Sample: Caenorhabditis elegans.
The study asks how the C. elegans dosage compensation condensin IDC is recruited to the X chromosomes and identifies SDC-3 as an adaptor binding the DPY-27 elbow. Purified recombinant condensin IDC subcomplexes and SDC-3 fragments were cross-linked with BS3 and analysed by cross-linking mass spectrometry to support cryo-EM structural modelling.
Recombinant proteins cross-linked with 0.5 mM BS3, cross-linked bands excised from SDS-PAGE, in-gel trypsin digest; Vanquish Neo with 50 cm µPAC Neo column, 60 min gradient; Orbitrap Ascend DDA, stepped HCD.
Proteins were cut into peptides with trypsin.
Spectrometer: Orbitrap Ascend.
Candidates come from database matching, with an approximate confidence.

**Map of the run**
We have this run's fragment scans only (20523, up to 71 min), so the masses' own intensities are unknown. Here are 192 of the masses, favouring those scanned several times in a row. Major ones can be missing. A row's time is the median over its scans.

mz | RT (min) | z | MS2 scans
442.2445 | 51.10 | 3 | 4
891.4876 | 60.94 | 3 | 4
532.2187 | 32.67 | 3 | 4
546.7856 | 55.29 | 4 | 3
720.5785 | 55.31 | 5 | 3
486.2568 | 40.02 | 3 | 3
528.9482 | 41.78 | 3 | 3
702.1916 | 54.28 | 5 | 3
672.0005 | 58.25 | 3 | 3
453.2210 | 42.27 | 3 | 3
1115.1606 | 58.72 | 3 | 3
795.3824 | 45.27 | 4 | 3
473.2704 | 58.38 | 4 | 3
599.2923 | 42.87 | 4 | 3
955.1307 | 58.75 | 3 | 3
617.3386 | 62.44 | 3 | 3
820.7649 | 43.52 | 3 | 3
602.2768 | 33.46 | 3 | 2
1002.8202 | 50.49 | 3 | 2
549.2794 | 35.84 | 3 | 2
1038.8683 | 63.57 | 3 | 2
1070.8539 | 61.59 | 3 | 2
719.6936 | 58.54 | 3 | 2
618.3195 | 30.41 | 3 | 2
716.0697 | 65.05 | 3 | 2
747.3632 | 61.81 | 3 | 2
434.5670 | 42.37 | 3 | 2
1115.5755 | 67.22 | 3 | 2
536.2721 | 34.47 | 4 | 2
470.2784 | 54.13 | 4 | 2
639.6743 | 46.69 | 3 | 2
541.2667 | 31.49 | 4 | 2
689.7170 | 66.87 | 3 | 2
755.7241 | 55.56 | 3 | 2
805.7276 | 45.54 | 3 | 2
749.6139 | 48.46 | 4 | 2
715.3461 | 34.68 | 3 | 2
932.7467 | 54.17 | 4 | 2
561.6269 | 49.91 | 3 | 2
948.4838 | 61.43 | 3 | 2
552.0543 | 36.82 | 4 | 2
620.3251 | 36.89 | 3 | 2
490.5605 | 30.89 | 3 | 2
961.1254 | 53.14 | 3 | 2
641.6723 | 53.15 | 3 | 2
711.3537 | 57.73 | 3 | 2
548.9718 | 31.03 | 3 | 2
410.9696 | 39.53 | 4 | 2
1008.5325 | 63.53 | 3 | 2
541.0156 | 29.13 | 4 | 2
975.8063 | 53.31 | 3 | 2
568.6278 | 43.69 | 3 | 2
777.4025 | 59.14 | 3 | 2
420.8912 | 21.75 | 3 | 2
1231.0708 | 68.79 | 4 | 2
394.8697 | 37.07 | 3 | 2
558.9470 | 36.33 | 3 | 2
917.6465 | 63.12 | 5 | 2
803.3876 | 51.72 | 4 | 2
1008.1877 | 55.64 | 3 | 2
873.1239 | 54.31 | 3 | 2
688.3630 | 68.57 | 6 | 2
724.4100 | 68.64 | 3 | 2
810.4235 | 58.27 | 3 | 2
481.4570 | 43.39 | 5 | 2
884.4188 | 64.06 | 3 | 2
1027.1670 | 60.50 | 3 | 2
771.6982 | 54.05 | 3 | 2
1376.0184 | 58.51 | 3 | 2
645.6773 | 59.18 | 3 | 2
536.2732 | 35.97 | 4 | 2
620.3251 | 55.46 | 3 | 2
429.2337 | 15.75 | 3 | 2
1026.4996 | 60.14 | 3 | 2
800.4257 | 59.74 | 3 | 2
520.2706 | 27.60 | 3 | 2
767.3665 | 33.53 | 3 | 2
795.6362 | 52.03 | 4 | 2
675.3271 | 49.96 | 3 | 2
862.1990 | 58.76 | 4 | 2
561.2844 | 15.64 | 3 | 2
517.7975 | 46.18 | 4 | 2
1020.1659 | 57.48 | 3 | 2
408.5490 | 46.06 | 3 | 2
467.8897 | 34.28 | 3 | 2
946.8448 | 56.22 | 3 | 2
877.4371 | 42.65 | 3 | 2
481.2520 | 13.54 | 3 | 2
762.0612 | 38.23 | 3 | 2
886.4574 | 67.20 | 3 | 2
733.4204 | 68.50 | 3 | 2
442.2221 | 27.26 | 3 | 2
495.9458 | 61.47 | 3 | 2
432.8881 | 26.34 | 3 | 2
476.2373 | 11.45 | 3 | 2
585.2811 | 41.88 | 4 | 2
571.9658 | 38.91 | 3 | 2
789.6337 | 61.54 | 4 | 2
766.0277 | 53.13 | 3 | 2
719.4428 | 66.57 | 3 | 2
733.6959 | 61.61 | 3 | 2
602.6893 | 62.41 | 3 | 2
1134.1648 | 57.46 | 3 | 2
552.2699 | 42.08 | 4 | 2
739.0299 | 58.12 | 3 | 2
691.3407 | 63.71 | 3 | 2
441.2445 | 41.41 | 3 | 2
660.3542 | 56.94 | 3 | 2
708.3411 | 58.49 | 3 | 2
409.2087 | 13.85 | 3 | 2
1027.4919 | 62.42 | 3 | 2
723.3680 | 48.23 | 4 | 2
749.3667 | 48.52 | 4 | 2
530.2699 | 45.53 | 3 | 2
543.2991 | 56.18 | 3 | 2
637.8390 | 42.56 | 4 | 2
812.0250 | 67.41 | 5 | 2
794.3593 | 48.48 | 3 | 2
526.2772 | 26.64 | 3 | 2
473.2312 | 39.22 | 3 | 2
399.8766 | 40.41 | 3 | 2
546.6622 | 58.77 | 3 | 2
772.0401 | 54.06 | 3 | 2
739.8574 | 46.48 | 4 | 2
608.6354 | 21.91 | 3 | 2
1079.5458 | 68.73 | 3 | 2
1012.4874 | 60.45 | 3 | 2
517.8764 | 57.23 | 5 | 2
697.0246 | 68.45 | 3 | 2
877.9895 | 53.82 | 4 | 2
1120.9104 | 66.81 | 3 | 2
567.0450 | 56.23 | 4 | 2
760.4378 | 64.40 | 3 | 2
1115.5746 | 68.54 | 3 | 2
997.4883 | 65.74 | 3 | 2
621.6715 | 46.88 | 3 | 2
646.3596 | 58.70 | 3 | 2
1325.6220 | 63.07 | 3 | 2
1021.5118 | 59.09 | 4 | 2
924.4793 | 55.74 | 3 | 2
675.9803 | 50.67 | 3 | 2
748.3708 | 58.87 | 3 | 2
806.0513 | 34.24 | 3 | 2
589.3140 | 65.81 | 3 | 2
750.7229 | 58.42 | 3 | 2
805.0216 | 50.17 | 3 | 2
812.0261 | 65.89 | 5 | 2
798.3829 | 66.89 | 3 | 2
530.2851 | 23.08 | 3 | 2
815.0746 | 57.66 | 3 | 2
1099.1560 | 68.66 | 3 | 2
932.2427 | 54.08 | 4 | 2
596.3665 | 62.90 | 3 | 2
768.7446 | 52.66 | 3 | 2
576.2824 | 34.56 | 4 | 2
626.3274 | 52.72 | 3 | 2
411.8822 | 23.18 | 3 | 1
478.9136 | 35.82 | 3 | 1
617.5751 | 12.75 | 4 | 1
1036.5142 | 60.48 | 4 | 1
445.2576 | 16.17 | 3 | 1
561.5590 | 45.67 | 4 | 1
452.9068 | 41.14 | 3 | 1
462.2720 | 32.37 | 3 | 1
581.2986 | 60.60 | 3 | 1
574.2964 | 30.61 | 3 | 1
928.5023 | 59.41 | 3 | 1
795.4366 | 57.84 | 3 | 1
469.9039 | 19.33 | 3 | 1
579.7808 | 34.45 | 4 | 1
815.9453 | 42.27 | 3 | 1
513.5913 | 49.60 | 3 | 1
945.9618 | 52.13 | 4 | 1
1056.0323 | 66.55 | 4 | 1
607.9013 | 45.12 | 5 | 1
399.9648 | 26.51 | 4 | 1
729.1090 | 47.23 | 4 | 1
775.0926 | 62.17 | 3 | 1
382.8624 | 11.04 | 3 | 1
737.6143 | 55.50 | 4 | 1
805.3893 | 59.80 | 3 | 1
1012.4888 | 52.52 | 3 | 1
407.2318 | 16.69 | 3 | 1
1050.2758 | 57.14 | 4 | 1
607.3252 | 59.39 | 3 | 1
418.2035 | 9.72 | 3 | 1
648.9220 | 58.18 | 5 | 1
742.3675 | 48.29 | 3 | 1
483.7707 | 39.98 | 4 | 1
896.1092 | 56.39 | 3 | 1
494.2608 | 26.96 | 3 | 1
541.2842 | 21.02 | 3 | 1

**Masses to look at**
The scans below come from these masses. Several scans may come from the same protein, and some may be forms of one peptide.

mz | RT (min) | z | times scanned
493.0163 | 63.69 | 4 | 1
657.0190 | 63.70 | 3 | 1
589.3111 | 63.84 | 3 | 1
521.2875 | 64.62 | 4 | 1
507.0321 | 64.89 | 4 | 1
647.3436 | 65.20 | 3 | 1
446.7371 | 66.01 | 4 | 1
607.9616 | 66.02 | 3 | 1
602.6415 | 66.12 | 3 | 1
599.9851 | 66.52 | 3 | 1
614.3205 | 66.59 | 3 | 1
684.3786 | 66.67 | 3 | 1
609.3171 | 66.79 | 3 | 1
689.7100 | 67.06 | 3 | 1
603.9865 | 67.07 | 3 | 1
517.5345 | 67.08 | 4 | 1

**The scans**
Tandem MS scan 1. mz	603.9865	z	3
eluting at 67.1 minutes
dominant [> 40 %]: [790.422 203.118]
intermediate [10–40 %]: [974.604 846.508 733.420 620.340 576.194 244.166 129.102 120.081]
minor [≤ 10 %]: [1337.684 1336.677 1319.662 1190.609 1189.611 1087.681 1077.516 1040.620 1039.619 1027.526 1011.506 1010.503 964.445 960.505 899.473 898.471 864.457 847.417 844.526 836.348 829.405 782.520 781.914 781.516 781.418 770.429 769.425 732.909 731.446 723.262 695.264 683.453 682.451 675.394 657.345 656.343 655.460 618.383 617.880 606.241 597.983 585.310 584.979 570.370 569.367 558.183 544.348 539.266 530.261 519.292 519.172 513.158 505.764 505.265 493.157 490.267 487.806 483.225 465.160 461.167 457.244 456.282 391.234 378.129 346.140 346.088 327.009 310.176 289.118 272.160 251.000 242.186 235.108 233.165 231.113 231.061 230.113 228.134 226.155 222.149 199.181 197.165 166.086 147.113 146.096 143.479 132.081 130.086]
Assigned peaks:
147.113 y1
244.166 y2
391.234 y3
519.292 y4
620.340 y5
733.420 y6
846.508 y7
974.604 y8
487.806 y8^2
1087.681 y9
544.348 y9^2
617.880 y10^2
675.394 y11^2
732.909 y12^2
790.422 y13^2
231.113 b2
346.140 b3
461.167 b4
576.194 b5
723.262 b6
836.348 b7
964.445 b8
1077.516 b9
539.266 b9^2
1190.609 b10
129.102 y1-18
130.086 y1-17
226.155 y2-18
781.418 y13-18^2
781.914 y13-17^2
558.183 b5-18
530.261 b9-18^2
203.118 a2
695.264 a6
597.983 precursor-18^3
230.113 internal TQ
231.061 internal DD
242.186 internal IK
346.088 internal DDD
378.129 internal FDD
456.282 internal LLTQ
490.267 internal LTQF
493.157 internal FDDD
120.081 imm(F)
618.383 y10^2 M+1
Peptide call: [Delta:H(2)C(2)]-GFDDDFIKLLTQFPK [0.85]
From: Zinc finger protein sdc-3 (sdc-3, P34706)

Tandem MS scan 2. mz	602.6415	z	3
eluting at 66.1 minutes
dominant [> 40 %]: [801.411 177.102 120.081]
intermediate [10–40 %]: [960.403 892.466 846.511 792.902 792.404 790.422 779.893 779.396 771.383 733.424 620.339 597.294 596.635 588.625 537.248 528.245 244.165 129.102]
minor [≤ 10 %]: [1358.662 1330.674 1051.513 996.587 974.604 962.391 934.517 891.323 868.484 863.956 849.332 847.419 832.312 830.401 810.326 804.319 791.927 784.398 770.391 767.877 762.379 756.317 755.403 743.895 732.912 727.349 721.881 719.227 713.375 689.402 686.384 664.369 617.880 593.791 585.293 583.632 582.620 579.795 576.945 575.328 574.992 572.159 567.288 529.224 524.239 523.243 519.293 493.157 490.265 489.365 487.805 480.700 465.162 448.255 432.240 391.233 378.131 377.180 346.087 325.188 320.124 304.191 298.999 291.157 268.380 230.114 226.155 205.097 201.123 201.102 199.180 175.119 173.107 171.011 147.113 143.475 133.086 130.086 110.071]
Relative to scan 1, the neutral mass is about 4.03 Da lighter. Recurring here: that scan's y3, y4, y5, y6, y7, y8, y8^2 and y10^2. Shifted by that mass, divided by the ion's charge: that scan's b5 to 572.159, b6 to 719.227, b7 to 832.312, b8 to 960.403, b9^2 to 537.248.
Assigned peaks:
147.113 y1
244.165 y2
391.233 y3
519.293 y4
620.339 y5
733.424 y6
846.511 y7
974.604 y8
487.805 y8^2
617.880 y10^2
686.384 y11^2
743.895 y12^2
801.411 y13^2
583.632 y14^3
205.097 b2
320.124 b3
572.159 b5
719.227 b6
832.312 b7
960.403 b8
537.248 b9^2
593.791 b10^2
830.401 b14^2
129.102 y1-18
130.086 y1-17
226.155 y2-18
792.404 y13-18^2
792.902 y13-17^2
528.245 b9-18^2
177.102 a2
804.319 a7
596.635 precursor-18^3
230.114 internal TQ
377.180 internal TQF
378.131 internal FDD
490.265 internal LTQF
120.081 imm(F)
Peptide call: GFDDDFIKLLTQFPK plus a sodium ion in place of a proton (+21.982 Da), site not determined [0.90]
From: Zinc finger protein sdc-3 (sdc-3, P34706)

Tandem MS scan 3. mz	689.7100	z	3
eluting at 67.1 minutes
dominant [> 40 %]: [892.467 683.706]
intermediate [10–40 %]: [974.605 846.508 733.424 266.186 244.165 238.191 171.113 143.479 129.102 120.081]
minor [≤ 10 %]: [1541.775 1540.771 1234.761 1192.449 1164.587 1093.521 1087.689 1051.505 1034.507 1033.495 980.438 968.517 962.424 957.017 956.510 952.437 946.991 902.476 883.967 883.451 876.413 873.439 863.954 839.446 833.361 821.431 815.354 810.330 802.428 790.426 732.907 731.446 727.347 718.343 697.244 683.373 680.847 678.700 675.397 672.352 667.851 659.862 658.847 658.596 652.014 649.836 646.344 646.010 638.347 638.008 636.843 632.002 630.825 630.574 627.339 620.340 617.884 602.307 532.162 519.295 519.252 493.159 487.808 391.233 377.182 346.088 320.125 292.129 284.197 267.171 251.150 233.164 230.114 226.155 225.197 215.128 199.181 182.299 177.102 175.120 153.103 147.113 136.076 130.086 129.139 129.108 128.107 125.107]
Compared with scan 1, the neutral mass is about 257.17 Da heavier. The peaks in common include scan 1's y7, y8, y8^2, y9, y10^2, y11^2, y12^2 and y13^2. Moved by the same mass, divided by the ion's charge: that scan's b4 to 718.343 (b6 here), b5 to 833.361 (b7 here), b6 to 980.438 (b8 here), b7 to 1093.521 (b9 here), b9^2 to 667.851 (b11^2 here).
Assigned peaks:
147.113 y1
244.165 y2
391.233 y3
519.295 y4
620.340 y5
733.424 y6
846.508 y7
974.605 y8
487.808 y8^2
1087.689 y9
1234.761 y10
617.884 y10^2
675.397 y11^2
732.907 y12^2
790.426 y13^2
863.954 y14^2
892.467 y15^2
956.510 y16^2
638.008 y16^3
284.197 b2
171.113 b3^2
718.343 b6
833.361 b7
980.438 b8
1093.521 b9
667.851 b11^2
129.102 y1-18
130.086 y1-17
226.155 y2-18
883.451 y15-18^2
883.967 y15-17^2
266.186 b2-18
267.171 b2-17
815.354 b7-18
962.424 b8-18
602.307 b10-18^2
658.847 b11-18^2
128.107 a1
952.437 a8
683.706 precursor-18^3
230.114 internal TQ
320.125 internal GFD
346.088 internal DDD
377.182 internal TQF
493.159 internal FDDD
120.081 imm(F)
638.347 y16^3 M+1
957.017 y16^2 M+1
Peptide call: [Acetyl]-IKGFDDDFIKLLTQFPK [0.80]
From: Zinc finger protein sdc-3 (sdc-3, P34706), if the peptide is right

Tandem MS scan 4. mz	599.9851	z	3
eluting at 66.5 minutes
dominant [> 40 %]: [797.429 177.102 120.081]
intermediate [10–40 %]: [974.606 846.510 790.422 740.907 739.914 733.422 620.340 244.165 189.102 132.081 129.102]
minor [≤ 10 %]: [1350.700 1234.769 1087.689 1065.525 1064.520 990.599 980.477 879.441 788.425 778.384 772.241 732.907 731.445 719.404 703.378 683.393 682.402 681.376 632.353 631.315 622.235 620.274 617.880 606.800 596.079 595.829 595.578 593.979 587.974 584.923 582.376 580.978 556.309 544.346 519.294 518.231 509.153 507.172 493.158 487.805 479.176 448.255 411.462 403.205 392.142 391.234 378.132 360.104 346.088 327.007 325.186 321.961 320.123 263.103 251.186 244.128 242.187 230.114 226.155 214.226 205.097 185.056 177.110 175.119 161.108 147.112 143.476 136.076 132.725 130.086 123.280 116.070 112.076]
Assigned peaks: nothing assigned
Peptide call: unknown

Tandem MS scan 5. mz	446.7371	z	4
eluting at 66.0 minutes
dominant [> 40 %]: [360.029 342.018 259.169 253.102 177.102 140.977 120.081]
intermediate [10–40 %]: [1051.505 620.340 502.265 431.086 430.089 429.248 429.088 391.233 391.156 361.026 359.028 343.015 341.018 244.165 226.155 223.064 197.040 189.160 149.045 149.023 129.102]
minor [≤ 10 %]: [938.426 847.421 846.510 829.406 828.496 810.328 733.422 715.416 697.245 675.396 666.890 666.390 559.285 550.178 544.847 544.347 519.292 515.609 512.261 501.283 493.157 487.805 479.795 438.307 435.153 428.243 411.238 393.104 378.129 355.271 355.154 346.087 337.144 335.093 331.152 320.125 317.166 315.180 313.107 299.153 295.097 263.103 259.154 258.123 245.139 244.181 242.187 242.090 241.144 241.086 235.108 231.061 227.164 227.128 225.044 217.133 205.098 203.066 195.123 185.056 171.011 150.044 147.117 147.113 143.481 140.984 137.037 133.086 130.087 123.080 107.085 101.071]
Against scan 2, this peptide measures about 21.98 Da lighter. The peaks in common include scan 2's y1, y2, y3, y4, y5, y6, y7 and y8^2. Moved by the same mass, divided by the ion's charge: that scan's b5 to 550.178, b6 to 697.245, b7 to 810.328, b8 to 938.426, y11^2 to 675.396.
Assigned peaks:
147.113 y1
244.165 y2
391.233 y3
519.292 y4
620.340 y5
733.422 y6
846.510 y7
487.805 y8^2
544.347 y9^2
675.396 y11^2
205.098 b2
320.125 b3
435.153 b4
550.178 b5
697.245 b6
810.328 b7
938.426 b8
1051.505 b9
129.102 y1-18
130.087 y1-17
226.155 y2-18
501.283 y4-18
502.265 y4-17
715.416 y6-18
828.496 y7-18
666.390 y11-18^2
177.102 a2
346.087 internal DDD
355.271 internal IKL
378.129 internal FDD
493.157 internal FDDD
101.071 imm(Q)
120.081 imm(F)
544.847 y9^2 M+1
666.890 y11-18^2 M+1
Peptide call: GFDDDFIKLLTQFPK [0.99]
From: Zinc finger protein sdc-3 (sdc-3, P34706)

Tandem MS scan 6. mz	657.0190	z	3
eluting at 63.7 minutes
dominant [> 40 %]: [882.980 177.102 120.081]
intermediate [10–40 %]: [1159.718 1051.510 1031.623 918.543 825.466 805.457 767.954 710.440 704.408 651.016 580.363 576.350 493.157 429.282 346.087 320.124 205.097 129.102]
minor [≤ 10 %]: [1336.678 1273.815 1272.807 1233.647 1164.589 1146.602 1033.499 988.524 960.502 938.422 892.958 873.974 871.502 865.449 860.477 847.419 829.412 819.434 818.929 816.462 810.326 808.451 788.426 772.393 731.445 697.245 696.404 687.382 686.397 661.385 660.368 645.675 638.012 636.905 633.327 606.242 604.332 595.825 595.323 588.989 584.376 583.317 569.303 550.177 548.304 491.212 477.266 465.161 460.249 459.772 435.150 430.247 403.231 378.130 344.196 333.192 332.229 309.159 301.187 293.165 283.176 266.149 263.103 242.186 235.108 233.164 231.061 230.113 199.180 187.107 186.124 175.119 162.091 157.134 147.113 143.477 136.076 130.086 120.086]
Compared with scan 5, this peptide measures about 185.12 Da heavier. Shared peaks include that scan's b3, b4, b5, b6, b7, b8, b9 and y1. Shifted by that mass: that scan's y2 to 429.282 (y3 here), y3 to 576.350 (y4 here), y4 to 704.408 (y5 here), y5 to 805.457 (y6 here), y6 to 918.543 (y7 here).
Assigned peaks:
147.113 y1
332.229 y2
429.282 y3
576.350 y4
704.408 y5
805.457 y6
403.231 y6^2
918.543 y7
459.772 y7^2
1031.623 y8
1159.718 y9
580.363 y9^2
1272.807 y10
636.905 y10^2
710.440 y11^2
767.954 y12^2
825.466 y13^2
882.980 y14^2
588.989 y14^3
638.012 y15^3
205.097 b2
320.124 b3
435.150 b4
550.177 b5
697.245 b6
810.326 b7
938.422 b8
1051.510 b9
1164.589 b10
633.327 b11^2
129.102 y1-18
130.086 y1-17
687.382 y5-17
344.196 y5-17^2
788.426 y6-17
816.462 y13-18^2
873.974 y14-18^2
1033.499 b9-18
177.102 a2
651.016 precursor-18^3
230.113 internal TQ
231.061 internal DD
235.108 internal FD-28
242.186 internal IK
263.103 internal FD
283.176 internal PK[Carbamidomethyl]
346.087 internal DDD
378.130 internal FDD
430.247 internal FPK[Carbamidomethyl]
491.212 internal DDFI
493.157 internal FDDD
120.081 imm(F)
1273.815 y10 M+1
Peptide call: GFDDDFIKLLTQFPK[Carbamidomethyl]K [0.90]
From: Zinc finger protein sdc-3 (sdc-3, P34706)

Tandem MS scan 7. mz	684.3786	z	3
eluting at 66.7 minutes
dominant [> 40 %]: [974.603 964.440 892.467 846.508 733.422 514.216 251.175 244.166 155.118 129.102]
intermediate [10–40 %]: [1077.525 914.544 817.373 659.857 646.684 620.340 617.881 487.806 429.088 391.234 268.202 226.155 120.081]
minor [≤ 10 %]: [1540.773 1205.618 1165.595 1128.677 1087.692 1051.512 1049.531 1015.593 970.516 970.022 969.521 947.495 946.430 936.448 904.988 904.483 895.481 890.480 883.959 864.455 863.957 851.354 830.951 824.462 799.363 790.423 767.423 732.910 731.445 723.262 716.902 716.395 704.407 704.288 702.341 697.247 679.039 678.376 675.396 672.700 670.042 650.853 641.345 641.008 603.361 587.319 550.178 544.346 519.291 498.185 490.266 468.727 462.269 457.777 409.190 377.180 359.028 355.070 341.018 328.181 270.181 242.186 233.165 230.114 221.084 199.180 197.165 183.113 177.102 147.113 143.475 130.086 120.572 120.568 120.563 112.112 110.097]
Compared with scan 1, the neutral mass is about 241.18 Da heavier. Recurring here: that scan's y8, y8^2, y9, y9^2, y10^2, y11^2, y12^2 and y13^2. Moved by the same mass: that scan's b3 to 587.319 (b5 here), b4 to 702.341 (b6 here), b5 to 817.373 (b7 here), b6 to 964.440 (b8 here), b7 to 1077.525 (b9 here).
Assigned peaks:
147.113 y1
244.166 y2
391.234 y3
519.291 y4
620.340 y5
733.422 y6
846.508 y7
974.603 y8
487.806 y8^2
1087.692 y9
544.346 y9^2
617.881 y10^2
675.396 y11^2
732.910 y12^2
790.423 y13^2
863.957 y14^2
892.467 y15^2
268.202 b2
587.319 b5
702.341 b6
817.373 b7
409.190 b7^2
964.440 b8
1077.525 b9
1205.618 b10
659.857 b11^2
716.395 b12^2
830.951 b14^2
904.483 b15^2
129.102 y1-18
130.086 y1-17
226.155 y2-18
883.959 y15-17^2
251.175 b2-17
799.363 b7-18
946.430 b8-18
650.853 b11-18^2
895.481 b15-18^2
112.112 a1
936.448 a8
1049.531 a9
678.376 precursor-18^3
230.114 internal TQ
242.186 internal IK
377.180 internal TQF
490.266 internal LTQF
120.081 imm(F)
716.902 b12^2 M+1
864.455 y14^2 M+1
904.988 b15^2 M+1
Peptide call: [Delta:H(2)C(2)]-IKGFDDDFIKLLTQFPK [0.60]
From: Zinc finger protein sdc-3 (sdc-3, P34706), if the peptide is right

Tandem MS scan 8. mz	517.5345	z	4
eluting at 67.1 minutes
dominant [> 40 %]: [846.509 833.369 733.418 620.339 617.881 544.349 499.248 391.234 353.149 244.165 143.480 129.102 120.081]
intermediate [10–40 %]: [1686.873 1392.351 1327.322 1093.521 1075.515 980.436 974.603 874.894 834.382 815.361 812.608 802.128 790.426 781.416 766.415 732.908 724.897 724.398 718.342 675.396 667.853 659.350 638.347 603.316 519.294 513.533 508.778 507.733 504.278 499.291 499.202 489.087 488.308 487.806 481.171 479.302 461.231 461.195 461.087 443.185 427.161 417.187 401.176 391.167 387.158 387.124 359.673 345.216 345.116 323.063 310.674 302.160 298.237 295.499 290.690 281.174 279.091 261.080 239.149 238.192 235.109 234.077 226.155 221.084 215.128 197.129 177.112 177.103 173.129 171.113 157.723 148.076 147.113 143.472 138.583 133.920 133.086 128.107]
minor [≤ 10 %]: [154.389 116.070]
Assigned peaks: nothing assigned
Peptide call: unidentified

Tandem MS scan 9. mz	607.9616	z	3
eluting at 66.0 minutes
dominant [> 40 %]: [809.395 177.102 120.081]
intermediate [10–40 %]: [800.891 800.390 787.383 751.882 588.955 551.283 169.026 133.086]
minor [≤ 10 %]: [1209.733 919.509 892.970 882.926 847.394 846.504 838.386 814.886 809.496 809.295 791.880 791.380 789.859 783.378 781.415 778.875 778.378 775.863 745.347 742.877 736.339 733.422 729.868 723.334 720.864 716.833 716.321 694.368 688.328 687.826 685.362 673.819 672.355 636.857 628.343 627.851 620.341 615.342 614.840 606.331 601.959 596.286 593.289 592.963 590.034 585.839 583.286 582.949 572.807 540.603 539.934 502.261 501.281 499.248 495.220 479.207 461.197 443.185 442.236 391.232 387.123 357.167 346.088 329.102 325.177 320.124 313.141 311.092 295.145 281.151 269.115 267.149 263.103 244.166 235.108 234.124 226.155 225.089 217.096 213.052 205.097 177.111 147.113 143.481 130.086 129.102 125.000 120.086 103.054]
Relative to scan 5, the neutral mass is about 37.94 Da heavier. The peaks in common include that scan's b2, b3, y1, y2, y3, y5, y6 and y7. Moved by the same mass, divided by the ion's charge: that scan's y11^2 to 694.368.
Assigned peaks:
147.113 y1
244.166 y2
391.232 y3
620.341 y5
733.422 y6
846.504 y7
694.368 y11^2
751.882 y12^2
809.395 y13^2
539.934 y13^3
882.926 y14^2
588.955 y14^3
205.097 b2
320.124 b3
716.321 b12^2
789.859 b13^2
838.386 b14^2
129.102 y1-18
130.086 y1-17
226.155 y2-18
501.281 y4-18
502.261 y4-17
685.362 y11-18^2
742.877 y12-18^2
800.390 y13-18^2
800.891 y13-17^2
177.102 a2
601.959 precursor-18^3
235.108 internal FD-28
263.103 internal FD
120.081 imm(F)
Peptide call: GFDDDFIKLLTQFPK + a calcium ion in place of two protons (+37.947 Da) (site open) [0.90]
From: Zinc finger protein sdc-3 (sdc-3, P34706)

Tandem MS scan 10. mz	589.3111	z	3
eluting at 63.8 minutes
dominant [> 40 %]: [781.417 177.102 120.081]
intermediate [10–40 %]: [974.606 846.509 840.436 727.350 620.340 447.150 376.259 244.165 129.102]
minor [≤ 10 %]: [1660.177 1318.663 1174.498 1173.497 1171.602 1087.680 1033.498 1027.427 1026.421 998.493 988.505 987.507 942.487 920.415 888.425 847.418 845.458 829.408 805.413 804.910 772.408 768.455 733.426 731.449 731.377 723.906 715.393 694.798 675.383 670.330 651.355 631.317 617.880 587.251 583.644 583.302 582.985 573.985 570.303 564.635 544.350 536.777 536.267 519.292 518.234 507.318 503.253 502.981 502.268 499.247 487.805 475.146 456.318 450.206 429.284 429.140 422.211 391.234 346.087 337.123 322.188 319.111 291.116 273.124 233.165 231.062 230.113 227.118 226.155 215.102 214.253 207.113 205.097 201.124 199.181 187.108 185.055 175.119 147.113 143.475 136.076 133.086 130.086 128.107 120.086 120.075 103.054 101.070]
Against scan 5, the neutral mass is about 18.01 Da lighter. The peaks in common include that scan's y2, y3, y4, y5, y6, y7, y8^2 and y9^2. Shifted by that mass: that scan's b8 to 920.415, b9 to 1033.498.
Assigned peaks:
147.113 y1
244.165 y2
391.234 y3
519.292 y4
620.340 y5
733.426 y6
846.509 y7
974.606 y8
487.805 y8^2
1087.680 y9
544.350 y9^2
617.880 y10^2
723.906 y12^2
781.417 y13^2
570.303 y14^3
205.097 b2
920.415 b8
1033.498 b9
129.102 y1-18
130.086 y1-17
226.155 y2-18
502.268 y4-17
715.393 y12-17^2
772.408 y13-18^2
177.102 a2
583.302 precursor-18^3
230.113 internal TQ
456.318 internal KLLT
475.146 internal FDD[Dehydrated]D
101.070 imm(Q)
120.081 imm(F)
Peptide call: GFDD[Dehydrated]DFIKLLTQFPK [0.60]; GFDDD[Dehydrated]FIKLLTQFPK [0.25]; GFD[Dehydrated]DDFIKLLTQFPK [0.05]
Positional isomers that this scan does not fully resolve.
From: Zinc finger protein sdc-3 (sdc-3, P34706)

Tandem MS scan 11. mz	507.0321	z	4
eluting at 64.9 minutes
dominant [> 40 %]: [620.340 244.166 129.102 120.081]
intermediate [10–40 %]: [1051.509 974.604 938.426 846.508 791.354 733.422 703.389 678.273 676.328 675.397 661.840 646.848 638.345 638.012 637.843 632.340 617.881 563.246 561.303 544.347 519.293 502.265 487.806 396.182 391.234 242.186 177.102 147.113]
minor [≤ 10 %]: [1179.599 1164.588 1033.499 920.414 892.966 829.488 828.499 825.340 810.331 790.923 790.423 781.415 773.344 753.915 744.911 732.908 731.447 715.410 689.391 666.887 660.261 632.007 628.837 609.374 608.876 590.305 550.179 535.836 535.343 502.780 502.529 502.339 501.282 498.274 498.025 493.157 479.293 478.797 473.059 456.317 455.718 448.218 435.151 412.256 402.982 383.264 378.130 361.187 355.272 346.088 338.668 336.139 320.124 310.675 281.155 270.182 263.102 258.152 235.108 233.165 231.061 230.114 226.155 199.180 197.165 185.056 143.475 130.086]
Relative to scan 5, the neutral mass is about 241.18 Da heavier. Recurring here: that scan's y3, y4, y5, y6, y7, y8^2, y9^2 and y11^2. Shifted by that mass: scan 5's b3 to 561.303 (b5 here), b4 to 676.328 (b6 here), b5 to 791.354 (b7 here), b6 to 938.426 (b8 here), b7 to 1051.509 (b9 here).
Assigned peaks:
147.113 y1
244.166 y2
391.234 y3
519.293 y4
620.340 y5
310.675 y5^2
733.422 y6
846.508 y7
974.604 y8
487.806 y8^2
544.347 y9^2
617.881 y10^2
412.256 y10^3
675.397 y11^2
732.908 y12^2
790.423 y13^2
638.012 y16^3
242.186 b2
561.303 b5
281.155 b5^2
676.328 b6
338.668 b6^2
791.354 b7
396.182 b7^2
938.426 b8
1051.509 b9
1179.599 b10
590.305 b10^2
646.848 b11^2
703.389 b12^2
753.915 b13^2
129.102 y1-18
130.086 y1-17
226.155 y2-18
501.282 y4-18
502.265 y4-17
715.410 y6-18
828.499 y7-18
829.488 y7-17
478.797 y8-18^2
479.293 y8-17^2
535.343 y9-18^2
535.836 y9-17^2
608.876 y10-18^2
609.374 y10-17^2
666.887 y11-17^2
781.415 y13-18^2
773.344 b7-18
920.414 b8-18
1033.499 b9-18
637.843 b11-18^2
744.911 b13-18^2
502.529 precursor-18^4
502.780 precursor-17^4
230.114 internal TQ
231.061 internal DD
235.108 internal FD-28
263.102 internal FD
320.124 internal GFD
346.088 internal DDD
355.272 internal IKL
378.130 internal FDD
435.151 internal GFDD
448.218 internal KGFD
456.317 internal KLLT
493.157 internal FDDD
502.339 internal FIKL
120.081 imm(F)
638.345 y16^3 M+1
790.923 y13^2 M+1
Peptide call: IKGFDDDFIKLLTQFPK [0.99]
From: Zinc finger protein sdc-3 (sdc-3, P34706)

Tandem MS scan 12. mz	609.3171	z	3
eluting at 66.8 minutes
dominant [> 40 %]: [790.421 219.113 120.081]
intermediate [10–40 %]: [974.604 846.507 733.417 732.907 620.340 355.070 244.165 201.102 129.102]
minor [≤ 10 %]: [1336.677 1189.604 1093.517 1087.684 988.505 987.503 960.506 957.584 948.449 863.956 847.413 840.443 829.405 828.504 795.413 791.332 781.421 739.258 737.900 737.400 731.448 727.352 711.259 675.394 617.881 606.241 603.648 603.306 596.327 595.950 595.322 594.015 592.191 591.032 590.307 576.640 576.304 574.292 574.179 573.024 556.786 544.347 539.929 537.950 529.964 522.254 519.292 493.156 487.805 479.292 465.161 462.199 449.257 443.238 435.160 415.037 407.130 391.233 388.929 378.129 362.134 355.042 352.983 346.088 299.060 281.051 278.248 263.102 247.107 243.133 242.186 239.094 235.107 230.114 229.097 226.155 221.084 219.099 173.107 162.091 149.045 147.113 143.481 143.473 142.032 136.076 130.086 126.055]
Relative to scan 5, this peptide measures about 42.01 Da heavier. Shared peaks include scan 5's y3, y4, y5, y6, y7, y8^2, y9^2 and y11^2. Shifted by that mass: scan 5's b2 to 247.107, b3 to 362.134, b5 to 592.191, b6 to 739.258, b9 to 1093.517.
Assigned peaks:
147.113 y1
244.165 y2
391.233 y3
519.292 y4
620.340 y5
733.417 y6
846.507 y7
974.604 y8
487.805 y8^2
1087.684 y9
544.347 y9^2
617.881 y10^2
675.394 y11^2
732.907 y12^2
790.421 y13^2
863.956 y14^2
576.304 y14^3
247.107 b2
362.134 b3
592.191 b5
739.258 b6
1093.517 b9
129.102 y1-18
130.086 y1-17
226.155 y2-18
828.504 y7-18
957.584 y8-17
479.292 y8-17^2
781.421 y13-18^2
229.097 b2-18
574.179 b5-18
219.113 a2
711.259 a6
230.114 internal TQ
235.107 internal FD-28
242.186 internal IK
263.102 internal FD
346.088 internal DDD
378.129 internal FDD
493.156 internal FDDD
120.081 imm(F)
576.640 y14^3 M+1
Peptide call: [Acetyl]-GFDDDFIKLLTQFPK [0.85]
From: Zinc finger protein sdc-3 (sdc-3, P34706)

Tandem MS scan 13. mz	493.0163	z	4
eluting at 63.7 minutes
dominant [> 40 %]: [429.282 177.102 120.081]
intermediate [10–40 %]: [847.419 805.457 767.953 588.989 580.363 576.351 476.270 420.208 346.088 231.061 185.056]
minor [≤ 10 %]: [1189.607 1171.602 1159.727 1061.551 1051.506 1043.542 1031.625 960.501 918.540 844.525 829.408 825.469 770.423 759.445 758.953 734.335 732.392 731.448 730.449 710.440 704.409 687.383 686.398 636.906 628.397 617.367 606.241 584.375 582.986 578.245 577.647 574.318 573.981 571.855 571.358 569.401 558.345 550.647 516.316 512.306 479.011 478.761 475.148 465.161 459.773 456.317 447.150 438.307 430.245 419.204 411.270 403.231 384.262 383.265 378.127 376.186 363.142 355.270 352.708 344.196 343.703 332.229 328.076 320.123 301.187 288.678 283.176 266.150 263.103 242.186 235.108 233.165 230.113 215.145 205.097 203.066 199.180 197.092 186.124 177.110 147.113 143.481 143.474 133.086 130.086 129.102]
The same neutral mass as scan 6, at another charge and at about the same time. Shared peaks include that scan's y8, y9, y9^2, y10^2, y11^2, y12^2, y13^2 and y14^3.
Assigned peaks:
147.113 y1
332.229 y2
429.282 y3
215.145 y3^2
576.351 y4
288.678 y4^2
704.409 y5
352.708 y5^2
805.457 y6
403.231 y6^2
918.540 y7
459.773 y7^2
1031.625 y8
516.316 y8^2
1159.727 y9
580.363 y9^2
636.906 y10^2
710.440 y11^2
767.953 y12^2
512.306 y12^3
825.469 y13^2
550.647 y13^3
588.989 y14^3
478.761 y15^4
205.097 b2
320.123 b3
1051.506 b9
129.102 y1-18
130.086 y1-17
411.270 y3-18
687.383 y5-17
344.196 y5-17^2
571.358 y9-18^2
571.855 y9-17^2
628.397 y10-17^2
758.953 y12-18^2
759.445 y12-17^2
177.102 a2
203.066 internal DD-28
230.113 internal TQ
231.061 internal DD
235.108 internal FD-28
242.186 internal IK
263.103 internal FD
283.176 internal PK[Carbamidomethyl]
346.088 internal DDD
355.270 internal IKL
376.186 internal DFI
378.127 internal FDD
430.245 internal FPK[Carbamidomethyl]
456.317 internal KLLT
120.081 imm(F)
479.011 y15^4 M+1
Peptide call: GFDDDFIKLLTQFPK[Carbamidomethyl]K [0.90]
From: Zinc finger protein sdc-3 (sdc-3, P34706)

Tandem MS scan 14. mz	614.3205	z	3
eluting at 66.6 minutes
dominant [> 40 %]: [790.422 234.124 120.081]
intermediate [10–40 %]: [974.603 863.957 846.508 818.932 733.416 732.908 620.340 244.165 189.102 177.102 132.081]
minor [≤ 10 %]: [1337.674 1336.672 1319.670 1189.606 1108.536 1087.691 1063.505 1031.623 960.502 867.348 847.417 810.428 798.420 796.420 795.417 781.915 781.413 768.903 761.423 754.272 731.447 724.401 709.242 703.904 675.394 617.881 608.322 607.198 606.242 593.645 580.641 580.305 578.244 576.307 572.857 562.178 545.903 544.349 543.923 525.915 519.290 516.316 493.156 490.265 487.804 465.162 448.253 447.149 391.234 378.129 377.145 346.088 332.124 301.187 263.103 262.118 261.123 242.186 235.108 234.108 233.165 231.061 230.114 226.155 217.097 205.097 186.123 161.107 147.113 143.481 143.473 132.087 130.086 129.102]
Relative to scan 5, the neutral mass is about 57.02 Da heavier. Shared peaks include scan 5's y2, y3, y4, y5, y7, y8^2, y9^2 and y11^2. Moved by the same mass: that scan's b2 to 262.118, b3 to 377.145, b5 to 607.198, b6 to 754.272, b7 to 867.348.
Assigned peaks:
147.113 y1
244.165 y2
391.234 y3
519.290 y4
620.340 y5
846.508 y7
974.603 y8
487.804 y8^2
1087.691 y9
544.349 y9^2
617.881 y10^2
675.394 y11^2
732.908 y12^2
790.422 y13^2
863.957 y14^2
576.307 y14^3
262.118 b2
377.145 b3
607.198 b5
754.272 b6
867.348 b7
1108.536 b9
129.102 y1-18
130.086 y1-17
226.155 y2-18
724.401 y12-17^2
781.413 y13-18^2
781.915 y13-17^2
234.124 a2
608.322 precursor-18^3
230.114 internal TQ
231.061 internal DD
235.108 internal FD-28
242.186 internal IK
263.103 internal FD
346.088 internal DDD
378.129 internal FDD
490.265 internal LTQF
493.156 internal FDDD
120.081 imm(F)
733.416 y12^2 M+1
Peptide call: [Carbamidomethyl]-GFDDDFIKLLTQFPK [0.80]
From: Zinc finger protein sdc-3 (sdc-3, P34706), if the peptide is right

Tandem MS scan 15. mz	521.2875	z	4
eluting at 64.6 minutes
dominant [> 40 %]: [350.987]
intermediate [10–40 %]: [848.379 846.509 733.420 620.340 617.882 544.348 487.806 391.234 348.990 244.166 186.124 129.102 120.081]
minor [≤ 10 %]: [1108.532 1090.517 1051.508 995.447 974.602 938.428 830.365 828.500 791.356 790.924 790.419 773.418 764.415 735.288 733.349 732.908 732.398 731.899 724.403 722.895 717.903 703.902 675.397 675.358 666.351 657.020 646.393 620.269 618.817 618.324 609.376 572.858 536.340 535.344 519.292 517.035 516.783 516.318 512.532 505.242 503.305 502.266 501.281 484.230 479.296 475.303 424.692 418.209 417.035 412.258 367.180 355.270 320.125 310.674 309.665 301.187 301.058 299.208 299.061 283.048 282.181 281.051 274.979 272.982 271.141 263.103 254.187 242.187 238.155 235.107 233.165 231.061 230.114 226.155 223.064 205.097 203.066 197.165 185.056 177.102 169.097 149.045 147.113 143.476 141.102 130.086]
Assigned peaks: nothing assigned
Peptide call: unassigned

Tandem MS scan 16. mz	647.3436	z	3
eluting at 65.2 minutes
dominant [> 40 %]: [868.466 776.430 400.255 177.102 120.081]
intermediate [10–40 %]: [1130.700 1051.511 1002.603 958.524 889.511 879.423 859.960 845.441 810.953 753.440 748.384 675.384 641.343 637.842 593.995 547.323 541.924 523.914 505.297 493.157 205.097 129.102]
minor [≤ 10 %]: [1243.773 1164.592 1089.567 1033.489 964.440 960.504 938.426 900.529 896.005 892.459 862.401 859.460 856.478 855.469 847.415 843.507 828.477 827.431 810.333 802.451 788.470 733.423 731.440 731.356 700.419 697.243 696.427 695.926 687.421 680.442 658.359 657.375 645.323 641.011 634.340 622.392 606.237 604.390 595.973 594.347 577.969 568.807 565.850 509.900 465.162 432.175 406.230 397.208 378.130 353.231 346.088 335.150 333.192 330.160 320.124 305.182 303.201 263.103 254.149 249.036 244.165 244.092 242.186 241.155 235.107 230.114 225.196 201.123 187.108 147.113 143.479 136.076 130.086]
Against scan 6, the neutral mass is about 29.03 Da lighter. Recurring here: that scan's b2, b3, b6, b7, b8, b9, b10 and y1. Shifted by that mass: that scan's y2 to 303.201, y3 to 400.255, y4 to 547.323, y5 to 675.384, y6 to 776.430.
Assigned peaks:
147.113 y1
303.201 y2
400.255 y3
547.323 y4
675.384 y5
776.430 y6
889.511 y7
1002.603 y8
1130.700 y9
565.850 y9^2
1243.773 y10
622.392 y10^2
695.926 y11^2
753.440 y12^2
810.953 y13^2
868.466 y14^2
205.097 b2
320.124 b3
697.243 b6
810.333 b7
938.426 b8
1051.511 b9
1164.592 b10
129.102 y1-18
130.086 y1-17
658.359 y5-17
859.460 y14-18^2
859.960 y14-17^2
1033.489 b9-18
177.102 a2
641.343 precursor-18^3
230.114 internal TQ
235.107 internal FD-28
242.186 internal IK
254.149 internal PK[Formyl]
263.103 internal FD
346.088 internal DDD
378.130 internal FDD
493.157 internal FDDD
120.081 imm(F)
696.427 y11^2 M+1
Peptide call: GFDDDFIKLLTQFPK[Formyl]K [0.90]
From: Zinc finger protein sdc-3 (sdc-3, P34706)

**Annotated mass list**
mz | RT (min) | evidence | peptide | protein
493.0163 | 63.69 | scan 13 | GFDDDFIKLLTQFPK[Carbamidomethyl]K | sdc-3
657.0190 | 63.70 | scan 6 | GFDDDFIKLLTQFPK[Carbamidomethyl]K | sdc-3
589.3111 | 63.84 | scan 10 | GFDD[Dehydrated]DFIKLLTQFPK (site uncertain) | sdc-3
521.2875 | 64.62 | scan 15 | unlabelled | -
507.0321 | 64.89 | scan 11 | IKGFDDDFIKLLTQFPK | sdc-3
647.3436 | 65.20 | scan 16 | GFDDDFIKLLTQFPK[Formyl]K | sdc-3
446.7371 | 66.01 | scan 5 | GFDDDFIKLLTQFPK | sdc-3
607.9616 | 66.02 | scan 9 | GFDDDFIKLLTQFPK, carrying a calcium ion in place of two protons (+37.947 Da) at an undetermined site | sdc-3
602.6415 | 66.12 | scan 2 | GFDDDFIKLLTQFPK with a sodium ion in place of a proton (+21.982 Da) (unlocalised) | sdc-3
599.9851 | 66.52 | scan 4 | unlabelled | -
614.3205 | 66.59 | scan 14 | [Carbamidomethyl]-GFDDDFIKLLTQFPK (uncertain) | sdc-3, if the peptide is right
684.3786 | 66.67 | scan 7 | [Delta:H(2)C(2)]-IKGFDDDFIKLLTQFPK (uncertain) | sdc-3, if the peptide is right
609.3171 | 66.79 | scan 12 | [Acetyl]-GFDDDFIKLLTQFPK | sdc-3
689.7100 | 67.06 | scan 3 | [Acetyl]-IKGFDDDFIKLLTQFPK (uncertain) | sdc-3, if the peptide is right
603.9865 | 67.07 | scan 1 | [Delta:H(2)C(2)]-GFDDDFIKLLTQFPK | sdc-3
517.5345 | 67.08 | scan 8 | unlabelled | -

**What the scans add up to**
- Scans 1, 2, 5, 6, 9, 10, 11, 12, 13 and 16: 3 peptides of Zinc finger protein sdc-3 (sdc-3, P34706). These scans cover residues 1862-1879 of its 2150 residues. Scans 3, 7 and 14 may belong here too.